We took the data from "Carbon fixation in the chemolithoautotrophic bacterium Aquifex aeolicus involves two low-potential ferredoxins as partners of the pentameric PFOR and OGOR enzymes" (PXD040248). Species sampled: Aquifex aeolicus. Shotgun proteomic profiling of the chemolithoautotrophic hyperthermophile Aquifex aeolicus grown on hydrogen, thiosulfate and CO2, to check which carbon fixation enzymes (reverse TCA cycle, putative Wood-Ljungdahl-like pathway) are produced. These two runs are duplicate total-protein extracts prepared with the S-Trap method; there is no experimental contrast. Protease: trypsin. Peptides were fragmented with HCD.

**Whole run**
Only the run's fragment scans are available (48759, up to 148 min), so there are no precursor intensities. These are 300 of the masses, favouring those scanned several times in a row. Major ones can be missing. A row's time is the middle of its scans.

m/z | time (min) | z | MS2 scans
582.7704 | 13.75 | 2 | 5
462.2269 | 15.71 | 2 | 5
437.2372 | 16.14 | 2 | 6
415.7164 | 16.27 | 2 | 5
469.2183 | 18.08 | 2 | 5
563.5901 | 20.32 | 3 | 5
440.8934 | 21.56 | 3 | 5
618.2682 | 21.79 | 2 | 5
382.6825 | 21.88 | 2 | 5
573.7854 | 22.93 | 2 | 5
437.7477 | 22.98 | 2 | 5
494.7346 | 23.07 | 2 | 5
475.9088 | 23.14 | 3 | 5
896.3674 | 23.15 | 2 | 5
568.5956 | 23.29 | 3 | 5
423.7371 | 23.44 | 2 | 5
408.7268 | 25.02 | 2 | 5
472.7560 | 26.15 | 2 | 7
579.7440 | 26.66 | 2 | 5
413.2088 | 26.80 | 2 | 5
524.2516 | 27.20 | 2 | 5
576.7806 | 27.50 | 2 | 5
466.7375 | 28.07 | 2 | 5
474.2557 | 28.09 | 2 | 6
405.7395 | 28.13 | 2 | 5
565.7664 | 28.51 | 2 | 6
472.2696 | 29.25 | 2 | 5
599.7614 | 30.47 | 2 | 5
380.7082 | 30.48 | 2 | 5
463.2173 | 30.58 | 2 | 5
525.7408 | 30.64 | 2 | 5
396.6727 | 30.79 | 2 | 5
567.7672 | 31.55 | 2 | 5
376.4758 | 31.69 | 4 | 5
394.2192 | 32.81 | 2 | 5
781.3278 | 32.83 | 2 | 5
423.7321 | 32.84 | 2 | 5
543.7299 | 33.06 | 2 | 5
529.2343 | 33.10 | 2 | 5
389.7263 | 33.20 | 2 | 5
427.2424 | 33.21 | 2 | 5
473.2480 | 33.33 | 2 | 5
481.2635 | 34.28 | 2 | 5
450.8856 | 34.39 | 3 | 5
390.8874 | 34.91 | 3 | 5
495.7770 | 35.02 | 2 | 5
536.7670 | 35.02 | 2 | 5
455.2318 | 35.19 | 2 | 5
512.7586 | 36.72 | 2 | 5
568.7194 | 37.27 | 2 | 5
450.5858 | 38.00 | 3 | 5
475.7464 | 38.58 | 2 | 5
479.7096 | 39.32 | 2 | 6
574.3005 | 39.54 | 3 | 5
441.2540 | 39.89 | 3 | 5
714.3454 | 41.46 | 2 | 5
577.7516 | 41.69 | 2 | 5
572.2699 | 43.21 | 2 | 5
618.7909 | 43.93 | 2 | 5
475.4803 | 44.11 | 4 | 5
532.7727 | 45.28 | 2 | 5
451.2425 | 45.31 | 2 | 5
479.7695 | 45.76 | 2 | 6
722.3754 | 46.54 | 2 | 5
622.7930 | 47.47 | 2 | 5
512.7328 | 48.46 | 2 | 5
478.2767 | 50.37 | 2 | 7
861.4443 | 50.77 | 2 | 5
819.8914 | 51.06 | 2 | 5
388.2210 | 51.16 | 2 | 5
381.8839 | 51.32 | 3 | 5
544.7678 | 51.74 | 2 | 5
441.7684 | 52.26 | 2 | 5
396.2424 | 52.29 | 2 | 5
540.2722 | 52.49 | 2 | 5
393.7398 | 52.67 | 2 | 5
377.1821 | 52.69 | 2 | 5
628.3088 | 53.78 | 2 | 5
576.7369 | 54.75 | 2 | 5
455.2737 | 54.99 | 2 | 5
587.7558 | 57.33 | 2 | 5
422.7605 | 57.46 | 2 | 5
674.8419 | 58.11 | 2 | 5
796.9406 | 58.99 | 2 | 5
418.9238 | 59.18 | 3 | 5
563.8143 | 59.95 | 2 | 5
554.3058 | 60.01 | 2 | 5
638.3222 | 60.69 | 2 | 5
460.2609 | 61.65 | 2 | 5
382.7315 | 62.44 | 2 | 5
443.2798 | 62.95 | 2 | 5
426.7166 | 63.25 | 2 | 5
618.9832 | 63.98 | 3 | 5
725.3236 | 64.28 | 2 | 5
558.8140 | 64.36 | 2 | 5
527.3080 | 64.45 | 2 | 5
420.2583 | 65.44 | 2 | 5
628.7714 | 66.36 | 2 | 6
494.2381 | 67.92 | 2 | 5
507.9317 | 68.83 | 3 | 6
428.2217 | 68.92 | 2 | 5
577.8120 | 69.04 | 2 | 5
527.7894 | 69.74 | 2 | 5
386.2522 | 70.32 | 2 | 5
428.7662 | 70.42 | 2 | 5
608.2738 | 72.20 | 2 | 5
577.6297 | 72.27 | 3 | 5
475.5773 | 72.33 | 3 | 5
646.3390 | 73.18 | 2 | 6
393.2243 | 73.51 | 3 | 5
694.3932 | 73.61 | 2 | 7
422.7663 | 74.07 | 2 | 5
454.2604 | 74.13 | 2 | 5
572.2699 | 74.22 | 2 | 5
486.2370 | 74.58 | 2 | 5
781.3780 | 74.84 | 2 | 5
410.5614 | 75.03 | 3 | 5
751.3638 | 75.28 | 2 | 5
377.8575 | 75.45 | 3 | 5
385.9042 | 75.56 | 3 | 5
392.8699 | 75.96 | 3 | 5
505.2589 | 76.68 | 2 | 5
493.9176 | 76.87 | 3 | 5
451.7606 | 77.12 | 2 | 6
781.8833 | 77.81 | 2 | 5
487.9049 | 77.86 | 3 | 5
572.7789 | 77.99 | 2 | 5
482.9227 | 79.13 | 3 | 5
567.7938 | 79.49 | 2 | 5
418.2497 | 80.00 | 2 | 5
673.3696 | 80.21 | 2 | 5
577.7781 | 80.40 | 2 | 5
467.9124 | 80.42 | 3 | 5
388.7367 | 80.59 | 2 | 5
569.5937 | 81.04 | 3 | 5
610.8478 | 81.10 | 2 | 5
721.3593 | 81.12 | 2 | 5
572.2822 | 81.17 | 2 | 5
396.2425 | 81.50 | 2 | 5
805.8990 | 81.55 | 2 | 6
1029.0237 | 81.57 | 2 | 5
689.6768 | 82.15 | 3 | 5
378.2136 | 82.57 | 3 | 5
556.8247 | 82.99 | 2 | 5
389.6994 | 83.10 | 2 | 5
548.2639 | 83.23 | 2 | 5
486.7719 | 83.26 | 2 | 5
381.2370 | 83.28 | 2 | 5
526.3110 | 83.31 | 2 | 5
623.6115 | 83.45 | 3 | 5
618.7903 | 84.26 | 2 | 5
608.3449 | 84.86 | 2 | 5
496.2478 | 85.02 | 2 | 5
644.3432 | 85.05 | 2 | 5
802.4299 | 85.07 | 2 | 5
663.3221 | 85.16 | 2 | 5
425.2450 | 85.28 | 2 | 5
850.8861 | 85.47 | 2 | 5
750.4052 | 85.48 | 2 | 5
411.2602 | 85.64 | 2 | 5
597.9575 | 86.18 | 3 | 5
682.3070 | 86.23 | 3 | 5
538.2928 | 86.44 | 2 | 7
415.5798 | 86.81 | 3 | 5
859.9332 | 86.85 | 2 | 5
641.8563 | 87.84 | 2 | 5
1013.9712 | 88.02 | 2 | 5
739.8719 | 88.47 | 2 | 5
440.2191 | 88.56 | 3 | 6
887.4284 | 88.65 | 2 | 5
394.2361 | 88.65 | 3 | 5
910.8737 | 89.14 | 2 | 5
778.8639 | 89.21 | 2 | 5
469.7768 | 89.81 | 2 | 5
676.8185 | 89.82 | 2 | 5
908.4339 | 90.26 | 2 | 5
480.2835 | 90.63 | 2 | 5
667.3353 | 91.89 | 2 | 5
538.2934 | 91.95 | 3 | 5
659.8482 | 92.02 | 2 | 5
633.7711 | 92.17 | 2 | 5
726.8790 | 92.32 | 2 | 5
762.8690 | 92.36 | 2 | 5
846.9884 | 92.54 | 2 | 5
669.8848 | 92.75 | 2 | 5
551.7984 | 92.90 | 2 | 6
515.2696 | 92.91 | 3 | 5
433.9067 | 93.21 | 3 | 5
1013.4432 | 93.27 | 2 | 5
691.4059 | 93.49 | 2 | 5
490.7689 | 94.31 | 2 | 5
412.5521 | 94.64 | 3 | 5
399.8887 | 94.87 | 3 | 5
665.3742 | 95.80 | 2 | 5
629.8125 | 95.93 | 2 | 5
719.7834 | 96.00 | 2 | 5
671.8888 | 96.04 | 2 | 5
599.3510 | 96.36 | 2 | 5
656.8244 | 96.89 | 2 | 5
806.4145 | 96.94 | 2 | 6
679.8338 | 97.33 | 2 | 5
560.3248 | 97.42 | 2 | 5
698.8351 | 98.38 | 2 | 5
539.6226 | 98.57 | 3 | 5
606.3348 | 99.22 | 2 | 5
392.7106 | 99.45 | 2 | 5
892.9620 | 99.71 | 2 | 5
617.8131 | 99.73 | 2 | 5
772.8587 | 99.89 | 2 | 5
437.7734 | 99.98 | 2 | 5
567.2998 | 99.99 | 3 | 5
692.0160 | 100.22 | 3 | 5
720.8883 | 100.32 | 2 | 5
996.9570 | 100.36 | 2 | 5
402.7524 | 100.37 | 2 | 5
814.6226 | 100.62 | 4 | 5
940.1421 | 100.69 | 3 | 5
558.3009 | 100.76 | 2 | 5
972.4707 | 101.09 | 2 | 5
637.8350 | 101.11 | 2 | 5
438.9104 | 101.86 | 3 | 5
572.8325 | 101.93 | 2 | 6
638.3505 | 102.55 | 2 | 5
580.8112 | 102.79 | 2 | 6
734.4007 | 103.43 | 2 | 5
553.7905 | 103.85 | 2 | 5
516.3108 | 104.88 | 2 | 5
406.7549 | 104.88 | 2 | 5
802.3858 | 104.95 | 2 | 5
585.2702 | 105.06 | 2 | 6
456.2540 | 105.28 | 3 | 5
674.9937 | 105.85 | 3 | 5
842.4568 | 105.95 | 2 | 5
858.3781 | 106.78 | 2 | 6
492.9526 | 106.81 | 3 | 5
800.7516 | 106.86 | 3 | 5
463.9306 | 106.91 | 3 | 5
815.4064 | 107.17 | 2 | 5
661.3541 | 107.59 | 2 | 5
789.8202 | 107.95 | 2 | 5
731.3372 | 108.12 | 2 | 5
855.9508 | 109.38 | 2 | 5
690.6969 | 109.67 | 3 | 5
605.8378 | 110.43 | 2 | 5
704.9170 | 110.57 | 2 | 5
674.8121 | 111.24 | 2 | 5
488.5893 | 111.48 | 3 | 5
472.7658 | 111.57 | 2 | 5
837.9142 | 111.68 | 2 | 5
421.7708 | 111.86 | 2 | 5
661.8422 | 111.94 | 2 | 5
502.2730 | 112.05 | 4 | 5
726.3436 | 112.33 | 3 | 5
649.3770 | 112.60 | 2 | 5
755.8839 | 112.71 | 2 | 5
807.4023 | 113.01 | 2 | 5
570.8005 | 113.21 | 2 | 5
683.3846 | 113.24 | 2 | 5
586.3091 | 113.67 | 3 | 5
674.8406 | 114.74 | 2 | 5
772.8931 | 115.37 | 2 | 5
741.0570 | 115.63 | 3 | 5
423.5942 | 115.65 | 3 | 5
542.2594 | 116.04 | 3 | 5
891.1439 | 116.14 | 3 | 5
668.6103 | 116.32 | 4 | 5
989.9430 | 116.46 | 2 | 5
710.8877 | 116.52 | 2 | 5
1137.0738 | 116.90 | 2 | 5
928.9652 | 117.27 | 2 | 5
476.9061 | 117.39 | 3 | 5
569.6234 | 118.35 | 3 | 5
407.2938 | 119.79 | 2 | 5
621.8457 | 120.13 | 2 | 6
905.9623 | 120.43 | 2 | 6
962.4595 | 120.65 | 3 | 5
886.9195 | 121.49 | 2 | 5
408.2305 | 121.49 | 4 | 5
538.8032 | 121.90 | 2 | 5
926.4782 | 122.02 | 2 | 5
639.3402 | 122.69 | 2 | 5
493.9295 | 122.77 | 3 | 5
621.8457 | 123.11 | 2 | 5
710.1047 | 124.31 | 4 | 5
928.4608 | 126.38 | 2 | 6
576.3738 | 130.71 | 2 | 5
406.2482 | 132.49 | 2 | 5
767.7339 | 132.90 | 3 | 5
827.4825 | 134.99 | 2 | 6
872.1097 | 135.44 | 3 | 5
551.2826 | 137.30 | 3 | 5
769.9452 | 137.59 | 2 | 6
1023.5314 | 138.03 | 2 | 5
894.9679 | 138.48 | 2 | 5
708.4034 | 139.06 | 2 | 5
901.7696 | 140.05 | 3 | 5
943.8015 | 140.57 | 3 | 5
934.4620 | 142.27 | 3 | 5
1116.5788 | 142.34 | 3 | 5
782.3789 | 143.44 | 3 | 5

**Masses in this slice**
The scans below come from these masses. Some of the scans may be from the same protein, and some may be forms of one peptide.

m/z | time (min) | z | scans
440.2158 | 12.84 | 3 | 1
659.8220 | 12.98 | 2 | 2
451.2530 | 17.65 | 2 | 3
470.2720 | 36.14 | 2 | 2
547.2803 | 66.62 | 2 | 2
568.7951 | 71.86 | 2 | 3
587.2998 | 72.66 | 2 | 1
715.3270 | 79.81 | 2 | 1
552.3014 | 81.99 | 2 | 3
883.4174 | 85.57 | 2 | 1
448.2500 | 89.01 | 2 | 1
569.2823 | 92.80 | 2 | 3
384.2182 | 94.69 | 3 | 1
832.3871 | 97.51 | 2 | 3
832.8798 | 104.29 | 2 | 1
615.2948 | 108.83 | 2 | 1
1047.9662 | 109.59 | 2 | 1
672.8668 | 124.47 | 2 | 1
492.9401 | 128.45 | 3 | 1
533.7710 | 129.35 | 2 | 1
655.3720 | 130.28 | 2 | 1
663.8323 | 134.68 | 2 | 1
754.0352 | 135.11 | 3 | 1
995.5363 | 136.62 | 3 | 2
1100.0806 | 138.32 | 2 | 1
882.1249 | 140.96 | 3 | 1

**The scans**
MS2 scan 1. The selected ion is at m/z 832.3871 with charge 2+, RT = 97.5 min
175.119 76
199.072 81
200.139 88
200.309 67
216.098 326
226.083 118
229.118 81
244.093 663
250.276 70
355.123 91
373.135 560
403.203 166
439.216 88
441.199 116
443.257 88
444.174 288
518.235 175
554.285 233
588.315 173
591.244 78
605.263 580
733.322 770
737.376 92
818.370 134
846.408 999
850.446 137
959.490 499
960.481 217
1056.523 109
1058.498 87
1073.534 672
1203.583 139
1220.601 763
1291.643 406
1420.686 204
Assignments:
- 175.12: y1
- 403.20: y3
- 518.24: y4
- 605.26: y5
- 733.32: y6
- 846.41: y7
- 959.49: y8
- 1073.53: y9
- 1220.60: y10
- 1291.64: y11
- 1420.69: y12
- 244.09: b2
- 373.14: b3
- 444.17: b4
- 591.24: b5
- 818.37: b7
- 1203.58: y10-NH3
- 226.08: b2-H2O
- 355.12: b3-H2O
- 216.10: a2
Match: NEEAFNLLQSDNNR, 0.99

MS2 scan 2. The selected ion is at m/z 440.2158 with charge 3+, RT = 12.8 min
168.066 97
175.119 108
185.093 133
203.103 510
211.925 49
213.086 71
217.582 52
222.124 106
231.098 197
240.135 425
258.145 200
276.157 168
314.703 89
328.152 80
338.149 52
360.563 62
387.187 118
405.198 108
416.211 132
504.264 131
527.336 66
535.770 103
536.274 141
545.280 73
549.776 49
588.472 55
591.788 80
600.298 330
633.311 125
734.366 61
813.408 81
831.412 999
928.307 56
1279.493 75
Assignments:
- 276.16: y2
- 405.20: y3
- 203.10: y3++
- 504.26: y4
- 633.31: y5
- 734.37: y6
- 831.41: y7
- 416.21: y7++
- 231.10: b2
- 258.15: y2-H2O
- 387.19: y3-H2O
- 813.41: y7-H2O
- 535.77: y9-H2O++
- 600.30: y10-H2O++
- 213.09: b2-H2O
- 328.15: internal PTE
Match: TEEKPTEVEEK, 0.99

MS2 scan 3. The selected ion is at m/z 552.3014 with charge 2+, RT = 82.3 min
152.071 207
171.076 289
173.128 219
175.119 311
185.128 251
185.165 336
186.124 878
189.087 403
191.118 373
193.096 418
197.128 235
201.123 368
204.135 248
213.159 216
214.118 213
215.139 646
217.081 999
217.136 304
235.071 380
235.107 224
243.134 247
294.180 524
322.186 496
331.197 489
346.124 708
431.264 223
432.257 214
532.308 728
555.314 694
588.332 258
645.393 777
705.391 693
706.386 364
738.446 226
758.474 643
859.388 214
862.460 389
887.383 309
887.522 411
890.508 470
Assignments:
- 204.14: y2
- 431.26: y4
- 532.31: y5
- 645.39: y6
- 758.47: y7
- 887.52: y8
- 217.08: b2
- 346.12: b3
- 186.12: y2-H2O
- 189.09: a2
Match: TDELLTNLGK, 0.99

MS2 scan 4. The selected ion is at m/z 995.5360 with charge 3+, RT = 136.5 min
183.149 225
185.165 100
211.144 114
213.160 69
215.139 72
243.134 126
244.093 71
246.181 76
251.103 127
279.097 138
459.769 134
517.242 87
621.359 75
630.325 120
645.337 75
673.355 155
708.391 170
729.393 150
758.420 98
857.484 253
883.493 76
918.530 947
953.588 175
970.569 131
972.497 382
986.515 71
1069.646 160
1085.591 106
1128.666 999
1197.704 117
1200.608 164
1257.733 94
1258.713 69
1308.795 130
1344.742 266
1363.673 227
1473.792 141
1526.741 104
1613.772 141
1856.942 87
Assignments:
- 246.18: y2
- 621.36: y5
- 708.39: y6
- 918.53: y8
- 459.77: y8++
- 1128.67: y10
- 1344.74: y12
- 1473.79: y13
- 213.16: b2
- 857.48: b8
- 970.57: b9
- 1069.65: b10
- 1197.70: b11
- 1856.94: b17
- 211.14: b4-NH3++
- 185.17: a2
- 244.09: internal NE
- 517.24: internal PGQYA
- 630.33: internal PGQYAL
- 673.36: internal PLSFLD
Match: LVKPGQYALVQANEESEPIPLSFLDVK, 0.99

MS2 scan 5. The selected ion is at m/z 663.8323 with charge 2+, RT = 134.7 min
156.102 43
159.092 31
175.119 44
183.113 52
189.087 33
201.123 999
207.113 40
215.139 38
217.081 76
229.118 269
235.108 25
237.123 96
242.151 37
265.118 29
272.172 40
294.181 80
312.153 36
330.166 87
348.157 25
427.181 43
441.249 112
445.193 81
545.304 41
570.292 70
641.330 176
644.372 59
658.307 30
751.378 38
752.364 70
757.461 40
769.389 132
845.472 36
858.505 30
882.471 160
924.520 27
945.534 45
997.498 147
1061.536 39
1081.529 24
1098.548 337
Assignments:
- 294.18: y2
- 441.25: y3
- 570.29: y4
- 641.33: y5
- 769.39: y6
- 882.47: y7
- 997.50: y8
- 1098.55: y9
- 229.12: b2
- 330.17: b3
- 445.19: b4
- 751.38: y6-H2O
- 752.36: y6-NH3
- 1081.53: y9-NH3
- 312.15: b3-H2O
- 427.18: b4-H2O
- 201.12: a2
- 189.09: internal TD-CO
- 215.14: internal IT
- 217.08: internal TD
- 242.15: internal LQ
- 348.16: internal AEF
Match: DITDLQAEFFK, 0.99

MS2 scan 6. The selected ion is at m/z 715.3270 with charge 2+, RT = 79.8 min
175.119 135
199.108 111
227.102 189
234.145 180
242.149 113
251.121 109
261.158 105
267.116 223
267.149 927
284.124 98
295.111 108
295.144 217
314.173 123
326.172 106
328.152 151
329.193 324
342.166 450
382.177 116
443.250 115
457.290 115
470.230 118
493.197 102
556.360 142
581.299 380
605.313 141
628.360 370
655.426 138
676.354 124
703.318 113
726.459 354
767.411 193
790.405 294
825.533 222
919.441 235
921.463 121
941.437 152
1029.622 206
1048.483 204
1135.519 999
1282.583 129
Assignments:
- 234.15: y2
- 605.31: y5
- 676.35: y6
- 790.41: y7
- 919.44: y8
- 1048.48: y9
- 1135.52: y10
- 1282.58: y11
- 295.14: b2
- 382.18: b3
- 267.15: a2
- 493.20: internal FSEE
Match: FFSEENAEEISK, 0.99
Probable co-eluting peptide: GDPEGFVAVVKPGR [z=2] - y1 175.12, y3 329.19, y4 457.29, y5 556.36, y6 655.43, y8 825.53, y10 1029.62

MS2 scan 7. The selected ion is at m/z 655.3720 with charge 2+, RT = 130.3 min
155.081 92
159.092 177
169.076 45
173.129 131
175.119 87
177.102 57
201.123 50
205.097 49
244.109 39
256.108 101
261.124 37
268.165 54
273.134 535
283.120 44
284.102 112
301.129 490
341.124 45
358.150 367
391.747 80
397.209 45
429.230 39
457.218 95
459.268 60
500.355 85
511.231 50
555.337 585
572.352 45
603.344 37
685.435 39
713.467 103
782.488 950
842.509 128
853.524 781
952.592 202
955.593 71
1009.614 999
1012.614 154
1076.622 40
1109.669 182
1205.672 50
Assignments:
- 175.12: y1
- 459.27: y4
- 572.35: y5
- 685.44: y6
- 782.49: y7
- 391.75: y7++
- 853.52: y8
- 952.59: y9
- 1009.61: y10
- 301.13: b2
- 358.15: b3
- 457.22: b4
- 283.12: b2-H2O
- 284.10: b2-NH3
- 341.12: b3-NH3
- 511.23: b5-NH3
- 273.13: a2
- 244.11: internal WG
- 268.17: internal VAP
- 159.09: immonium W
Match: NWGVAPLINIGR, 0.99

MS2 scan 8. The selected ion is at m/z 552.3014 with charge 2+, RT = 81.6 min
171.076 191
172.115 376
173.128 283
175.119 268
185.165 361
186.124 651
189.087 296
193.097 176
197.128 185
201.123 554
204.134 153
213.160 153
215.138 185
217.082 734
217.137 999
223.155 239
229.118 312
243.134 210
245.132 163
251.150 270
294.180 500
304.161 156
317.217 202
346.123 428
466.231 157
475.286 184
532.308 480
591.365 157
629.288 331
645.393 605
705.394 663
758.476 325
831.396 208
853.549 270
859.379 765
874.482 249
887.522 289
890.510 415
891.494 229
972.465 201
The same precursor as scan 3. Shared peaks include scan 3's b2, b3, y2, y5, y6, y7 and y8.
Assignments:
- 204.13: y2
- 317.22: y3
- 532.31: y5
- 645.39: y6
- 758.48: y7
- 887.52: y8
- 217.08: b2
- 346.12: b3
- 186.12: y2-H2O
- 189.09: a2
Match: TDELLTNLGK, 0.99
Probable co-eluting peptide: MLTEYGDFK [z=2] - b2 245.13, y2 294.18, y4 466.23, y5 629.29, y7 859.38, y8 972.47

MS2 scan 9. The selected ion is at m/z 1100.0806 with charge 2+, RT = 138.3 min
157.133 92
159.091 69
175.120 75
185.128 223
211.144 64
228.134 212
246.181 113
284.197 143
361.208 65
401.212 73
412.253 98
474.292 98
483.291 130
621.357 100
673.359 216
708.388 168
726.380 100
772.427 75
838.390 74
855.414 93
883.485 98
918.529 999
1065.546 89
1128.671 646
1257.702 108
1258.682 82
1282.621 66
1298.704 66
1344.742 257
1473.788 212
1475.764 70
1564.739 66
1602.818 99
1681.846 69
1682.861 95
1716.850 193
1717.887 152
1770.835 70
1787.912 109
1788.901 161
Relative to scan 4, the neutral mass is about 785.44 Da lighter. Recurring here: that scan's y2, y5, y6, y8, y10, y12 and y13. Moved by the same mass: scan 4's b9 to 185.13 (b2 here), b11 to 412.25 (b4 here).
Assignments:
- 246.18: y2
- 361.21: y3
- 474.29: y4
- 621.36: y5
- 708.39: y6
- 918.53: y8
- 1128.67: y10
- 1257.70: y11
- 1344.74: y12
- 1473.79: y13
- 1602.82: y14
- 1716.85: y15
- 1787.91: y16
- 185.13: b2
- 284.20: b3
- 412.25: b4
- 483.29: b5
- 726.38: b7
- 855.41: b8
- 838.39: b8-NH3
- 157.13: a2
- 211.14: internal PI
- 228.13: internal VQ
- 673.36: internal PLSFLD
- 1788.90: y16 isotope
Match: ALVQANEESEPIPLSFLDVK, 0.99

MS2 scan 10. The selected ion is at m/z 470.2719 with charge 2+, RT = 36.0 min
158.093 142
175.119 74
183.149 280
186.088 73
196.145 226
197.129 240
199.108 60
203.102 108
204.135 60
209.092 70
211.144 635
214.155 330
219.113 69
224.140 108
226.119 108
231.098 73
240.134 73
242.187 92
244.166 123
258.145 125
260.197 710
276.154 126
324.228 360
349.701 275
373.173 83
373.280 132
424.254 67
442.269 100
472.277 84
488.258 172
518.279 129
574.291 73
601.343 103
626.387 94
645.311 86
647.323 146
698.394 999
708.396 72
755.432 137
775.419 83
Assignments:
- 175.12: y1
- 488.26: y4
- 601.34: y5
- 698.39: y6
- 349.70: y6++
- 158.09: y1-NH3
- 224.14: b2-H2O
- 214.16: a2
- 324.23: internal LPL
Match: QLPLNQAR, 0.99
Probable co-eluting peptide: DKEPYKELEEK [z=3] - y2 276.15, b3 373.17, y4 518.28, y5 647.32, y6 775.42

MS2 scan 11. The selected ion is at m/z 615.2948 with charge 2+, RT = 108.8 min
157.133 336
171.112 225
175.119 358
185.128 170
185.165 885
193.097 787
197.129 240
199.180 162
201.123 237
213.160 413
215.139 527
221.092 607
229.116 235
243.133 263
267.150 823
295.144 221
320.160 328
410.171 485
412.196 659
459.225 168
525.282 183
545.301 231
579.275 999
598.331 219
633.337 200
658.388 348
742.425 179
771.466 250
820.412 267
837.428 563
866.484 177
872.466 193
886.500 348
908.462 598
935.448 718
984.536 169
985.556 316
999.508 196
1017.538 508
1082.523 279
Assignments:
- 579.28: y5
- 820.41: y7
- 935.45: y8
- 1082.52: y9
- 295.14: b2
- 410.17: b3
- 459.23: y8-H2O++
- 267.15: a2
Match: FFDLQPYGDK, 0.90

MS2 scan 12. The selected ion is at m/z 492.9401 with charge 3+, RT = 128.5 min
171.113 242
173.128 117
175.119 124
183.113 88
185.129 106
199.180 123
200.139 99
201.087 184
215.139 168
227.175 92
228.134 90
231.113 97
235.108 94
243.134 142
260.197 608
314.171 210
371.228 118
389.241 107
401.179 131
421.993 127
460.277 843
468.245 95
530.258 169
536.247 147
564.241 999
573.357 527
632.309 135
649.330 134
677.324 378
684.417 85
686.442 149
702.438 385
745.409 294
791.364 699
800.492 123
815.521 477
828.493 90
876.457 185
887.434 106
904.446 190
Assignments:
- 260.20: y2
- 389.24: y3
- 460.28: y4
- 573.36: y5
- 686.44: y6
- 800.49: y7
- 401.18: b3
- 564.24: b4
- 677.32: b5
- 791.36: b6
- 904.45: b7
- 371.23: y3-H2O
- 887.43: b7-NH3
- 536.25: a4
- 649.33: a5
- 876.46: a7
- 185.13: internal LA
- 199.18: internal LL-CO
- 200.14: internal IN-CO
- 201.09: internal AE
- 215.14: internal EL-CO
- 227.18: internal LL
- 228.13: internal IN
- 243.13: internal EL
- 314.17: internal LAE
Match: DREYINLLAELK, 0.99

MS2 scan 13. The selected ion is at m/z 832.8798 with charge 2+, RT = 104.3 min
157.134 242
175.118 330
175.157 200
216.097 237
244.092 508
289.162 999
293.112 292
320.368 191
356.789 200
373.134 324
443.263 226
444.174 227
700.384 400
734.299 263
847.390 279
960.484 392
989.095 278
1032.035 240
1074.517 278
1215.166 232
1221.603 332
Relative to scan 1, this peptide measures about 0.99 Da heavier. The peaks in common include that scan's b2, b3, b4 and y1. Moved by the same mass: scan 1's y6 to 734.30, y7 to 847.39, y8 to 960.48, y9 to 1074.52, y10 to 1221.60.
Assignments:
- 175.12: y1
- 289.16: y2
- 734.30: y6
- 847.39: y7
- 960.48: y8
- 1074.52: y9
- 1221.60: y10
- 244.09: b2
- 373.13: b3
- 444.17: b4
- 216.10: a2
Match: NEEAFNLLQSDN[Deamidated]NR, 0.95

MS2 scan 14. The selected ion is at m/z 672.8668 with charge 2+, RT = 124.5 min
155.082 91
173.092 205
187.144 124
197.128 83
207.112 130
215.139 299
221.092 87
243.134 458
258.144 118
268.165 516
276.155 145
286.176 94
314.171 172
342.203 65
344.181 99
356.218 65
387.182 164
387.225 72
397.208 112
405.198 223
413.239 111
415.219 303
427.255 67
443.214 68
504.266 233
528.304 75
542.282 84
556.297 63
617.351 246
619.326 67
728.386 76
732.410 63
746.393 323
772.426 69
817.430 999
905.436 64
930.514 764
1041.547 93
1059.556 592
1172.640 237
Assignments:
- 276.16: y2
- 405.20: y3
- 504.27: y4
- 617.35: y5
- 746.39: y6
- 817.43: y7
- 930.51: y8
- 1059.56: y9
- 1172.64: y10
- 173.09: b2
- 286.18: b3
- 415.22: b4
- 528.30: b5
- 728.39: b7
- 258.14: y2-H2O
- 1041.55: y9-H2O
- 155.08: b2-H2O
- 268.17: b3-H2O
- 397.21: b4-H2O
- 387.23: a4
- 187.14: internal TL-CO
- 197.13: internal TL-H2O
- 215.14: internal TL
- 243.13: internal LE
- 314.17: internal EIA
- 342.20: internal ELV
- 344.18: internal TLE
- 356.22: internal LEI
- 413.24: internal AELV
- 427.26: internal LEIA
- 443.21: internal EIAE
Match: ATLEIAELVEEK, 0.99

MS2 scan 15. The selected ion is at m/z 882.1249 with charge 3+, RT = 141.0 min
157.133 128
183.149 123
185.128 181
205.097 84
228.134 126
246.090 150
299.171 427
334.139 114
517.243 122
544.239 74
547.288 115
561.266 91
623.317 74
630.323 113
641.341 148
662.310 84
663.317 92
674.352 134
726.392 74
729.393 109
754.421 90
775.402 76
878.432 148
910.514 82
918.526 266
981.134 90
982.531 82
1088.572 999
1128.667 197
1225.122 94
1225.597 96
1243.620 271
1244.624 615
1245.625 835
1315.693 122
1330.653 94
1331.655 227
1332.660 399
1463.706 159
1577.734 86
Compared with scan 4, the neutral mass is about 340.23 Da lighter. The peaks in common include that scan's y8 and y10. Moved by the same mass: scan 4's b8 to 517.24 (b5 here), b9 to 630.32 (b6 here).
Assignments:
- 918.53: y8
- 1128.67: y10
- 1245.63: y22++
- 517.24: b5
- 630.32: b6
- 729.39: b7
- 299.17: internal VQA
Match: PGQYALVQANEESEPIPLSFLDVK, 0.80

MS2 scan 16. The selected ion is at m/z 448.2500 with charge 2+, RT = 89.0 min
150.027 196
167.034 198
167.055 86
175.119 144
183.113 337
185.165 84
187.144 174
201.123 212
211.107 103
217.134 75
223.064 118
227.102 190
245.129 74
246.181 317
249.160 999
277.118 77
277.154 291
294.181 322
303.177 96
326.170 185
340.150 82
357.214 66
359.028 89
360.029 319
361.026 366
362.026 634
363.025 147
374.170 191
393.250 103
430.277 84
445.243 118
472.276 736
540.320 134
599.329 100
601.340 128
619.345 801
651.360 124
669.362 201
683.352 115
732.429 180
Assignments:
- 246.18: y2
- 472.28: y4
- 619.35: y5
- 732.43: y6
- 277.15: b2
- 357.21: y3-H2O
- 601.34: y5-H2O
- 249.16: a2
- 326.17: internal PEV
- 374.17: internal FPE
Match: YLFPEVK, 0.99

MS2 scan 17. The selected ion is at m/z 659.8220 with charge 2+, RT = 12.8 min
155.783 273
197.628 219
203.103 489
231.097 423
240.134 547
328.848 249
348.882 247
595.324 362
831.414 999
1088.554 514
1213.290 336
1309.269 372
Assignments:
- 831.41: y7
- 1088.55: y9
- 231.10: b2
- 203.10: a2
Match: TEEKPTEVEEK, 0.60

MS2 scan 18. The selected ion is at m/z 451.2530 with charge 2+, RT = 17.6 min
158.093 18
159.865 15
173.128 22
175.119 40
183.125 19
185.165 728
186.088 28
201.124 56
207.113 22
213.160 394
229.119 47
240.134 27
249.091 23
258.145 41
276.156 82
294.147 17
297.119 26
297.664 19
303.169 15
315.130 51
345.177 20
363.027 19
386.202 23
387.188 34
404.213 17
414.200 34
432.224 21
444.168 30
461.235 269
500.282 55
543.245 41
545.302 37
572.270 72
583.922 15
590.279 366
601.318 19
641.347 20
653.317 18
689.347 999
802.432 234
Assignments:
- 276.16: y2
- 404.21: y3
- 461.24: y4
- 590.28: y5
- 689.35: y6
- 345.18: y6++
- 802.43: y7
- 213.16: b2
- 258.15: y2-H2O
- 386.20: y3-H2O
- 387.19: y3-NH3
- 572.27: y5-H2O
- 185.17: a2
- 158.09: internal GQ-CO
- 186.09: internal GQ
- 201.12: internal VE-CO
- 229.12: internal VE
- 297.12: internal EGQ-H2O
- 315.13: internal EGQ
- 414.20: internal VEGQ
Match: VLVEGQEK, 0.99

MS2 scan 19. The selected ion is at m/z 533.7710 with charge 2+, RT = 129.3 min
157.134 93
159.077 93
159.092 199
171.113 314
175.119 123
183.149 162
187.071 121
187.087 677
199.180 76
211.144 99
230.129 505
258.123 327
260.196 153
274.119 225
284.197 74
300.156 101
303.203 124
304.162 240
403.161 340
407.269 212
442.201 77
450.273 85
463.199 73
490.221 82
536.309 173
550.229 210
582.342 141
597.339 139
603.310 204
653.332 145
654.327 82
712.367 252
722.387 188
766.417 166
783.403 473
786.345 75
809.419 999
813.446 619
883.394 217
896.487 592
Assignments:
- 260.20: y2
- 407.27: y3
- 536.31: y4
- 722.39: y5
- 809.42: y6
- 258.12: b2
- 230.13: a2
- 403.16: internal SWE
- 463.20: internal WEF
- 550.23: internal SWEF
- 159.09: immonium W
Match: AWSWEFIK, 0.99
Probable co-eluting peptide: AVLADFFGVK [z=2] - b2 171.11, b3 284.20, y3 303.20, y4 450.27, y5 597.34, y6 712.37, y7 783.40, y8 896.49

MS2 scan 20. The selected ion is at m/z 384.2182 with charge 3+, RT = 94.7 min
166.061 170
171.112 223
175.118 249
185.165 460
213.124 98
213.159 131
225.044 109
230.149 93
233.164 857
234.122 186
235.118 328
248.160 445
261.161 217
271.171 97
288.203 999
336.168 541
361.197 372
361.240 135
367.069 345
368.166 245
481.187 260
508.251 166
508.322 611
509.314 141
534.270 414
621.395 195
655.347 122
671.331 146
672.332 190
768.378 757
Assignments:
- 175.12: y1
- 288.20: y2
- 534.27: y4
- 671.33: y5
- 336.17: y5++
- 768.38: y6
- 171.11: b2
- 481.19: internal PHMD
Match: GILVPHMDLR, 0.99

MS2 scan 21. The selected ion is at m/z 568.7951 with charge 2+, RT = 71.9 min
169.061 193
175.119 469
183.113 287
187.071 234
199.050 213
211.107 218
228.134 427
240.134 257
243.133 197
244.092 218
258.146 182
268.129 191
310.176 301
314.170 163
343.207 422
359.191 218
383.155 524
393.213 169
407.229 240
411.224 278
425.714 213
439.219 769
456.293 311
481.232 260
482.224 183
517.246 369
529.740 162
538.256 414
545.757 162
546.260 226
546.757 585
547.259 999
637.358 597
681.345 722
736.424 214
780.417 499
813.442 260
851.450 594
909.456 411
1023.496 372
Assignments:
- 310.18: y2
- 439.22: y3
- 681.35: y5
- 780.42: y6
- 909.46: y7
- 1023.50: y8
- 228.13: b2
- 211.11: b2-NH3
Match: LNEVLEEYK, 0.98

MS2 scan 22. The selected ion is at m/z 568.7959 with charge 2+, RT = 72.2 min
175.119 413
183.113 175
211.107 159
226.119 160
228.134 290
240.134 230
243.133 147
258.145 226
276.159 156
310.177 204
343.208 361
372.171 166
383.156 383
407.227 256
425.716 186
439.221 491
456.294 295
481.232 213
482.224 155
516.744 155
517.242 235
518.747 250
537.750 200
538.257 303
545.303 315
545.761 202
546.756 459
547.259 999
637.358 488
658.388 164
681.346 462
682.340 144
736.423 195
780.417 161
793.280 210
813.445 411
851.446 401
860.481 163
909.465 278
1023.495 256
Same precursor as scan 21 and at about the same time. The peaks in common include that scan's b2, y2, y3, y5, y6, y7 and y8.
Assignments:
- 310.18: y2
- 439.22: y3
- 681.35: y5
- 780.42: y6
- 909.47: y7
- 1023.50: y8
- 228.13: b2
- 211.11: b2-NH3
Match: LNEVLEEYK, 0.95

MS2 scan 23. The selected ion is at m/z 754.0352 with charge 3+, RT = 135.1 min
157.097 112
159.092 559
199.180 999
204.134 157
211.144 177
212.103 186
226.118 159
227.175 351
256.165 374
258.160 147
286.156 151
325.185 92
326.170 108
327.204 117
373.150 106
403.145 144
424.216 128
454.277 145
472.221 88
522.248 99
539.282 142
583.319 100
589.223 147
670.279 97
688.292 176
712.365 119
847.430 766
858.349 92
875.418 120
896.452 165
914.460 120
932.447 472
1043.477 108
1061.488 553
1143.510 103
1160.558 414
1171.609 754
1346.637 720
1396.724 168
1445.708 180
Assignments:
- 204.13: y2
- 454.28: y4
- 583.32: y5
- 712.37: y6
- 875.42: y7
- 932.45: y8
- 1061.49: y9
- 1160.56: y10
- 1346.64: y11
- 1445.71: y12
- 227.18: b2
- 914.46: b8
- 1043.48: y9-H2O
- 522.25: y9-H2O++
- 896.45: b8-H2O
- 199.18: a2
- 258.16: internal WV-CO
- 286.16: internal WV
- 373.15: internal GEW
- 403.15: internal TDGE
- 472.22: internal GEWV
- 159.09: immonium W
Match: LLTDGEWVWVEGYEEHIGK, 0.99
Probable co-eluting peptide: GVVAPLDVNPQPNIPLEEFGR [z=3] - b2 157.10, b3 256.17, b4 327.20, y7 847.43, y10 1171.61, y12 1396.72

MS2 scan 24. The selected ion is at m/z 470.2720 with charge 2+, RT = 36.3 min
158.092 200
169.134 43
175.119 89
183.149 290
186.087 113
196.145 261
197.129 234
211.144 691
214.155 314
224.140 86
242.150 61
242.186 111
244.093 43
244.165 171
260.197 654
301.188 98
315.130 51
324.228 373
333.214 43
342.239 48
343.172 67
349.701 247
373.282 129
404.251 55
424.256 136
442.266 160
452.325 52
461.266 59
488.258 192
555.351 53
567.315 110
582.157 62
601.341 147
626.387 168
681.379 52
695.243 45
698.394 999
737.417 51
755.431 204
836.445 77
Same precursor as scan 10 and at about the same time. The peaks in common include scan 10's y1, y4, y5, y6 and y6++.
Assignments:
- 175.12: y1
- 488.26: y4
- 601.34: y5
- 698.39: y6
- 349.70: y6++
- 242.15: b2
- 158.09: y1-NH3
- 224.14: b2-H2O
- 214.16: a2
- 461.27: prec-H2O++
- 324.23: internal LPL
Match: QLPLNQAR, 0.99
Probable co-eluting peptide: NAEALPTPK [z=2] - b2 186.09, y2 244.17, b3 315.13, y4 442.27, y5 555.35, y6 626.39, y7 755.43

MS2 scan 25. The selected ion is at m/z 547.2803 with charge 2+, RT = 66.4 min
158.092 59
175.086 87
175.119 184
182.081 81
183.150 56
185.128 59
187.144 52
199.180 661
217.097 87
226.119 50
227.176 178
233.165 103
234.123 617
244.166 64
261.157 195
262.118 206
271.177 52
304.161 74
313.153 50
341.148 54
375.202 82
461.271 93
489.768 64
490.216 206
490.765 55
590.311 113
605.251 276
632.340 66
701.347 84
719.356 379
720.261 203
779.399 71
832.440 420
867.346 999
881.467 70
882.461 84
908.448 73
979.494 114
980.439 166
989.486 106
Assignments:
- 261.16: y2
- 461.27: y4
- 590.31: y5
- 719.36: y6
- 832.44: y7
- 262.12: b2
- 375.20: b3
- 701.35: y6-H2O
- 234.12: a2
Match: NFIEETVNK, 0.99

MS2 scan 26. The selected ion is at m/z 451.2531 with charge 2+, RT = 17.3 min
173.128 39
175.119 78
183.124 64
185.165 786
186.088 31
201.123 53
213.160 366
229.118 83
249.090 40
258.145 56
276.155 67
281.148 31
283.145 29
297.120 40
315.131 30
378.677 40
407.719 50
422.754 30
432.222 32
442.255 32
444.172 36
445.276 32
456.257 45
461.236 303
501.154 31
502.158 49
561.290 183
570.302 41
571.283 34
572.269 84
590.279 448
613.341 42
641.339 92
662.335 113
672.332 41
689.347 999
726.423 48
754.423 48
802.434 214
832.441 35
Same precursor as scan 18 and at about the same time. Shared peaks include that scan's b2, y2, y4, y5, y6 and y7.
Assignments:
- 276.16: y2
- 461.24: y4
- 590.28: y5
- 689.35: y6
- 802.43: y7
- 213.16: b2
- 258.15: y2-H2O
- 572.27: y5-H2O
- 185.17: a2
- 186.09: internal GQ
- 201.12: internal VE-CO
- 229.12: internal VE
- 297.12: internal EGQ-H2O
- 315.13: internal EGQ
- 444.17: internal EGQE
Match: VLVEGQEK, 0.99
Probable co-eluting peptide: RAIDNALK [z=2] - y4 445.28, b4 456.26, b5 570.30, b6 641.34, b7 754.42

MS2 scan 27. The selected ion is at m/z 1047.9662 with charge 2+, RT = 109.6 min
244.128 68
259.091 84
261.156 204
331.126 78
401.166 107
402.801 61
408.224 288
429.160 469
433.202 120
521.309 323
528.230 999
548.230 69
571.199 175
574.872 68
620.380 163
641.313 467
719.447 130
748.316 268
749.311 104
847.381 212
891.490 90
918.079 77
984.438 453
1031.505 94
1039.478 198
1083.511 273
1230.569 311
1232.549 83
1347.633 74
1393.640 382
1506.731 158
Assignments:
- 433.20: y3
- 548.23: y4
- 748.32: y6
- 847.38: y7
- 984.44: y8
- 1083.51: y9
- 1230.57: y10
- 1393.64: y11
- 1506.73: y12
- 259.09: b2
- 1347.63: b11
- 571.20: b5-H2O
- 331.13: internal ESN
Match: EESNEIYFVHVAEDEER, 0.99

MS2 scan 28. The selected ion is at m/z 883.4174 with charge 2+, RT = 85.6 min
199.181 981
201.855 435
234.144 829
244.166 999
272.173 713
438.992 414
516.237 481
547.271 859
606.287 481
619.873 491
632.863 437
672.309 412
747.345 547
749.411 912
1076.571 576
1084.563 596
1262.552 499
Assignments:
- 234.14: y2
- 547.27: y5
- 747.35: y7
- 199.18: a2
Match: LLDYDVYHEAPTDSK, 0.60

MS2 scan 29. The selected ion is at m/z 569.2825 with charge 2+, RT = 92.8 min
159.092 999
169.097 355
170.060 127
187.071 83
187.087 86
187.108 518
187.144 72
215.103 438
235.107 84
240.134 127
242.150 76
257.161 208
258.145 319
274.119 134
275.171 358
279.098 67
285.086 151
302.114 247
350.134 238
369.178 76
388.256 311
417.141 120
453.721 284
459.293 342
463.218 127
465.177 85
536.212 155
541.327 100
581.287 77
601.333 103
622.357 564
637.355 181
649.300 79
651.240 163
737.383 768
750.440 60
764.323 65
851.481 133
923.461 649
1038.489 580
Assignments:
- 275.17: y2
- 388.26: y3
- 459.29: y4
- 622.36: y5
- 737.38: y6
- 923.46: y7
- 1038.49: y8
- 215.10: b2
- 257.16: y2-H2O
- 258.15: y2-NH3
- 453.72: y7-NH3++
- 187.11: a2
- 235.11: internal YA
- 242.15: internal IQ
- 274.12: internal DW-CO
- 279.10: internal DY
- 302.11: internal DW
- 350.13: internal DYA
- 417.14: internal DWD
- 463.22: internal DYAI
- 465.18: internal WDY
- 536.21: internal WDYA
- 159.09: immonium W
Match: VDWDYAIQK, 0.99

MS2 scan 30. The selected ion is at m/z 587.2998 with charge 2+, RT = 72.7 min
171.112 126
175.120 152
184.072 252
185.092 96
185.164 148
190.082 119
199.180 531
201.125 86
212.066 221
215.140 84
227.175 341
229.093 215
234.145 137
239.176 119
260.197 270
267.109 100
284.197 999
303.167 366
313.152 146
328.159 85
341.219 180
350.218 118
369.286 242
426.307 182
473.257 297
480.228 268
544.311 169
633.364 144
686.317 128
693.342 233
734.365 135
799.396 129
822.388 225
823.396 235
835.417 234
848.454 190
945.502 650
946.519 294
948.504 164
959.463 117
Assignments:
- 260.20: y2
- 633.36: y5
- 848.45: y7
- 945.50: y8
- 473.26: y8++
- 229.09: b2
- 212.07: b2-NH3
- 313.15: internal PSQ
- 686.32: internal PSQMLE
Match: NNPSQMLEIK, 0.90

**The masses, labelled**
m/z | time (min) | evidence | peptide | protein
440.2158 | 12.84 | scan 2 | TEEKPTEVEEK | aq_1974
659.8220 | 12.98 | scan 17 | TEEKPTEVEEK (uncertain) | aq_1974, if the peptide is right
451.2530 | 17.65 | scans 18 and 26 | VLVEGQEK | Dihydroorotate dehydrogenase electron transfer subunit iron-sulphur cluster binding domain-containing protein (O67867)
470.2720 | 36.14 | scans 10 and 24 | QLPLNQAR | aq_1974
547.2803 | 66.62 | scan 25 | NFIEETVNK | aq_1336
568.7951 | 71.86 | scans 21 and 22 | LNEVLEEYK | Mce/MlaD domain-containing protein (O67491)
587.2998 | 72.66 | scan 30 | NNPSQMLEIK | Mce/MlaD domain-containing protein (O67491)
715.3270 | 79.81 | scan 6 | FFSEENAEEISK | Mce/MlaD domain-containing protein (O67491)
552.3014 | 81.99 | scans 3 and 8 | TDELLTNLGK | Mce/MlaD domain-containing protein (O67491)
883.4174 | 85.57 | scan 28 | LLDYDVYHEAPTDSK (uncertain) | aq_1336, if the peptide is right
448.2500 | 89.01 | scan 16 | YLFPEVK | aq_1336
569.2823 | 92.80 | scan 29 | VDWDYAIQK | Dihydroorotate dehydrogenase electron transfer subunit iron-sulphur cluster binding domain-containing protein (O67867)
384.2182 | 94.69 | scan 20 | GILVPHMDLR | aq_1336
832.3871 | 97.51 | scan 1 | NEEAFNLLQSDNNR | aq_1336
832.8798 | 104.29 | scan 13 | NEEAFNLLQSDN[Deamidated]NR | aq_1336
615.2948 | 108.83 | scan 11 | FFDLQPYGDK | aq_1336
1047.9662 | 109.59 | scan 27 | EESNEIYFVHVAEDEER | Dihydroorotate dehydrogenase electron transfer subunit iron-sulphur cluster binding domain-containing protein (O67867)
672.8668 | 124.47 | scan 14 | ATLEIAELVEEK | Dihydroorotate dehydrogenase electron transfer subunit iron-sulphur cluster binding domain-containing protein (O67867)
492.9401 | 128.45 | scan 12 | DREYINLLAELK | aq_1336
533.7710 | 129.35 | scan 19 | AWSWEFIK | aq_1974
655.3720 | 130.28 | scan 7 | NWGVAPLINIGR | Dihydroorotate dehydrogenase electron transfer subunit iron-sulphur cluster binding domain-containing protein (O67867)
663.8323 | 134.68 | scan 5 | DITDLQAEFFK | aq_1336
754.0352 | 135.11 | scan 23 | LLTDGEWVWVEGYEEHIGK | aq_1974
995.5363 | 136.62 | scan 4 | LVKPGQYALVQANEESEPIPLSFLDVK | Dihydroorotate dehydrogenase electron transfer subunit iron-sulphur cluster binding domain-containing protein (O67867)
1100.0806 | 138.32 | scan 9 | ALVQANEESEPIPLSFLDVK | Dihydroorotate dehydrogenase electron transfer subunit iron-sulphur cluster binding domain-containing protein (O67867)
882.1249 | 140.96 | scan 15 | PGQYALVQANEESEPIPLSFLDVK (uncertain) | Dihydroorotate dehydrogenase electron transfer subunit iron-sulphur cluster binding domain-containing protein (O67867), if the peptide is right

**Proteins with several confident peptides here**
- Scans 1, 5, 11, 12, 13, 16, 20 and 25: 7 peptides of MEMO1 family protein aq_1336 (aq_1336, O67355). These scans cover residues 7-16, 47-57, 121-129, 138-147, 236-242 and 300-325 of its 374 residues. Scan 28 may belong here too.
- Scans 2, 10, 19, 23 and 24: 4 peptides of Uncharacterized protein aq_1974 (aq_1974, O67784). These scans cover residues 16-26 and 72-106 of its 114 residues. Scan 17 may belong here too.
- Scans 3, 6, 8, 21, 22 and 30: 4 peptides of Mce/MlaD domain-containing protein (aq_1533, O67491). These scans cover residues 156-177, 222-230 and 281-290 of its 300 residues.
- Scans 4, 7, 9, 14, 18, 26, 27 and 29: 7 peptides of Dihydroorotate dehydrogenase electron transfer subunit iron-sulphur cluster binding domain-containing protein (aq_2098, O67867). These scans cover residues 26-52, 66-77, 103-114, 118-134, 223-230 and 244-252 of its 279 residues. Scan 15 may belong here too.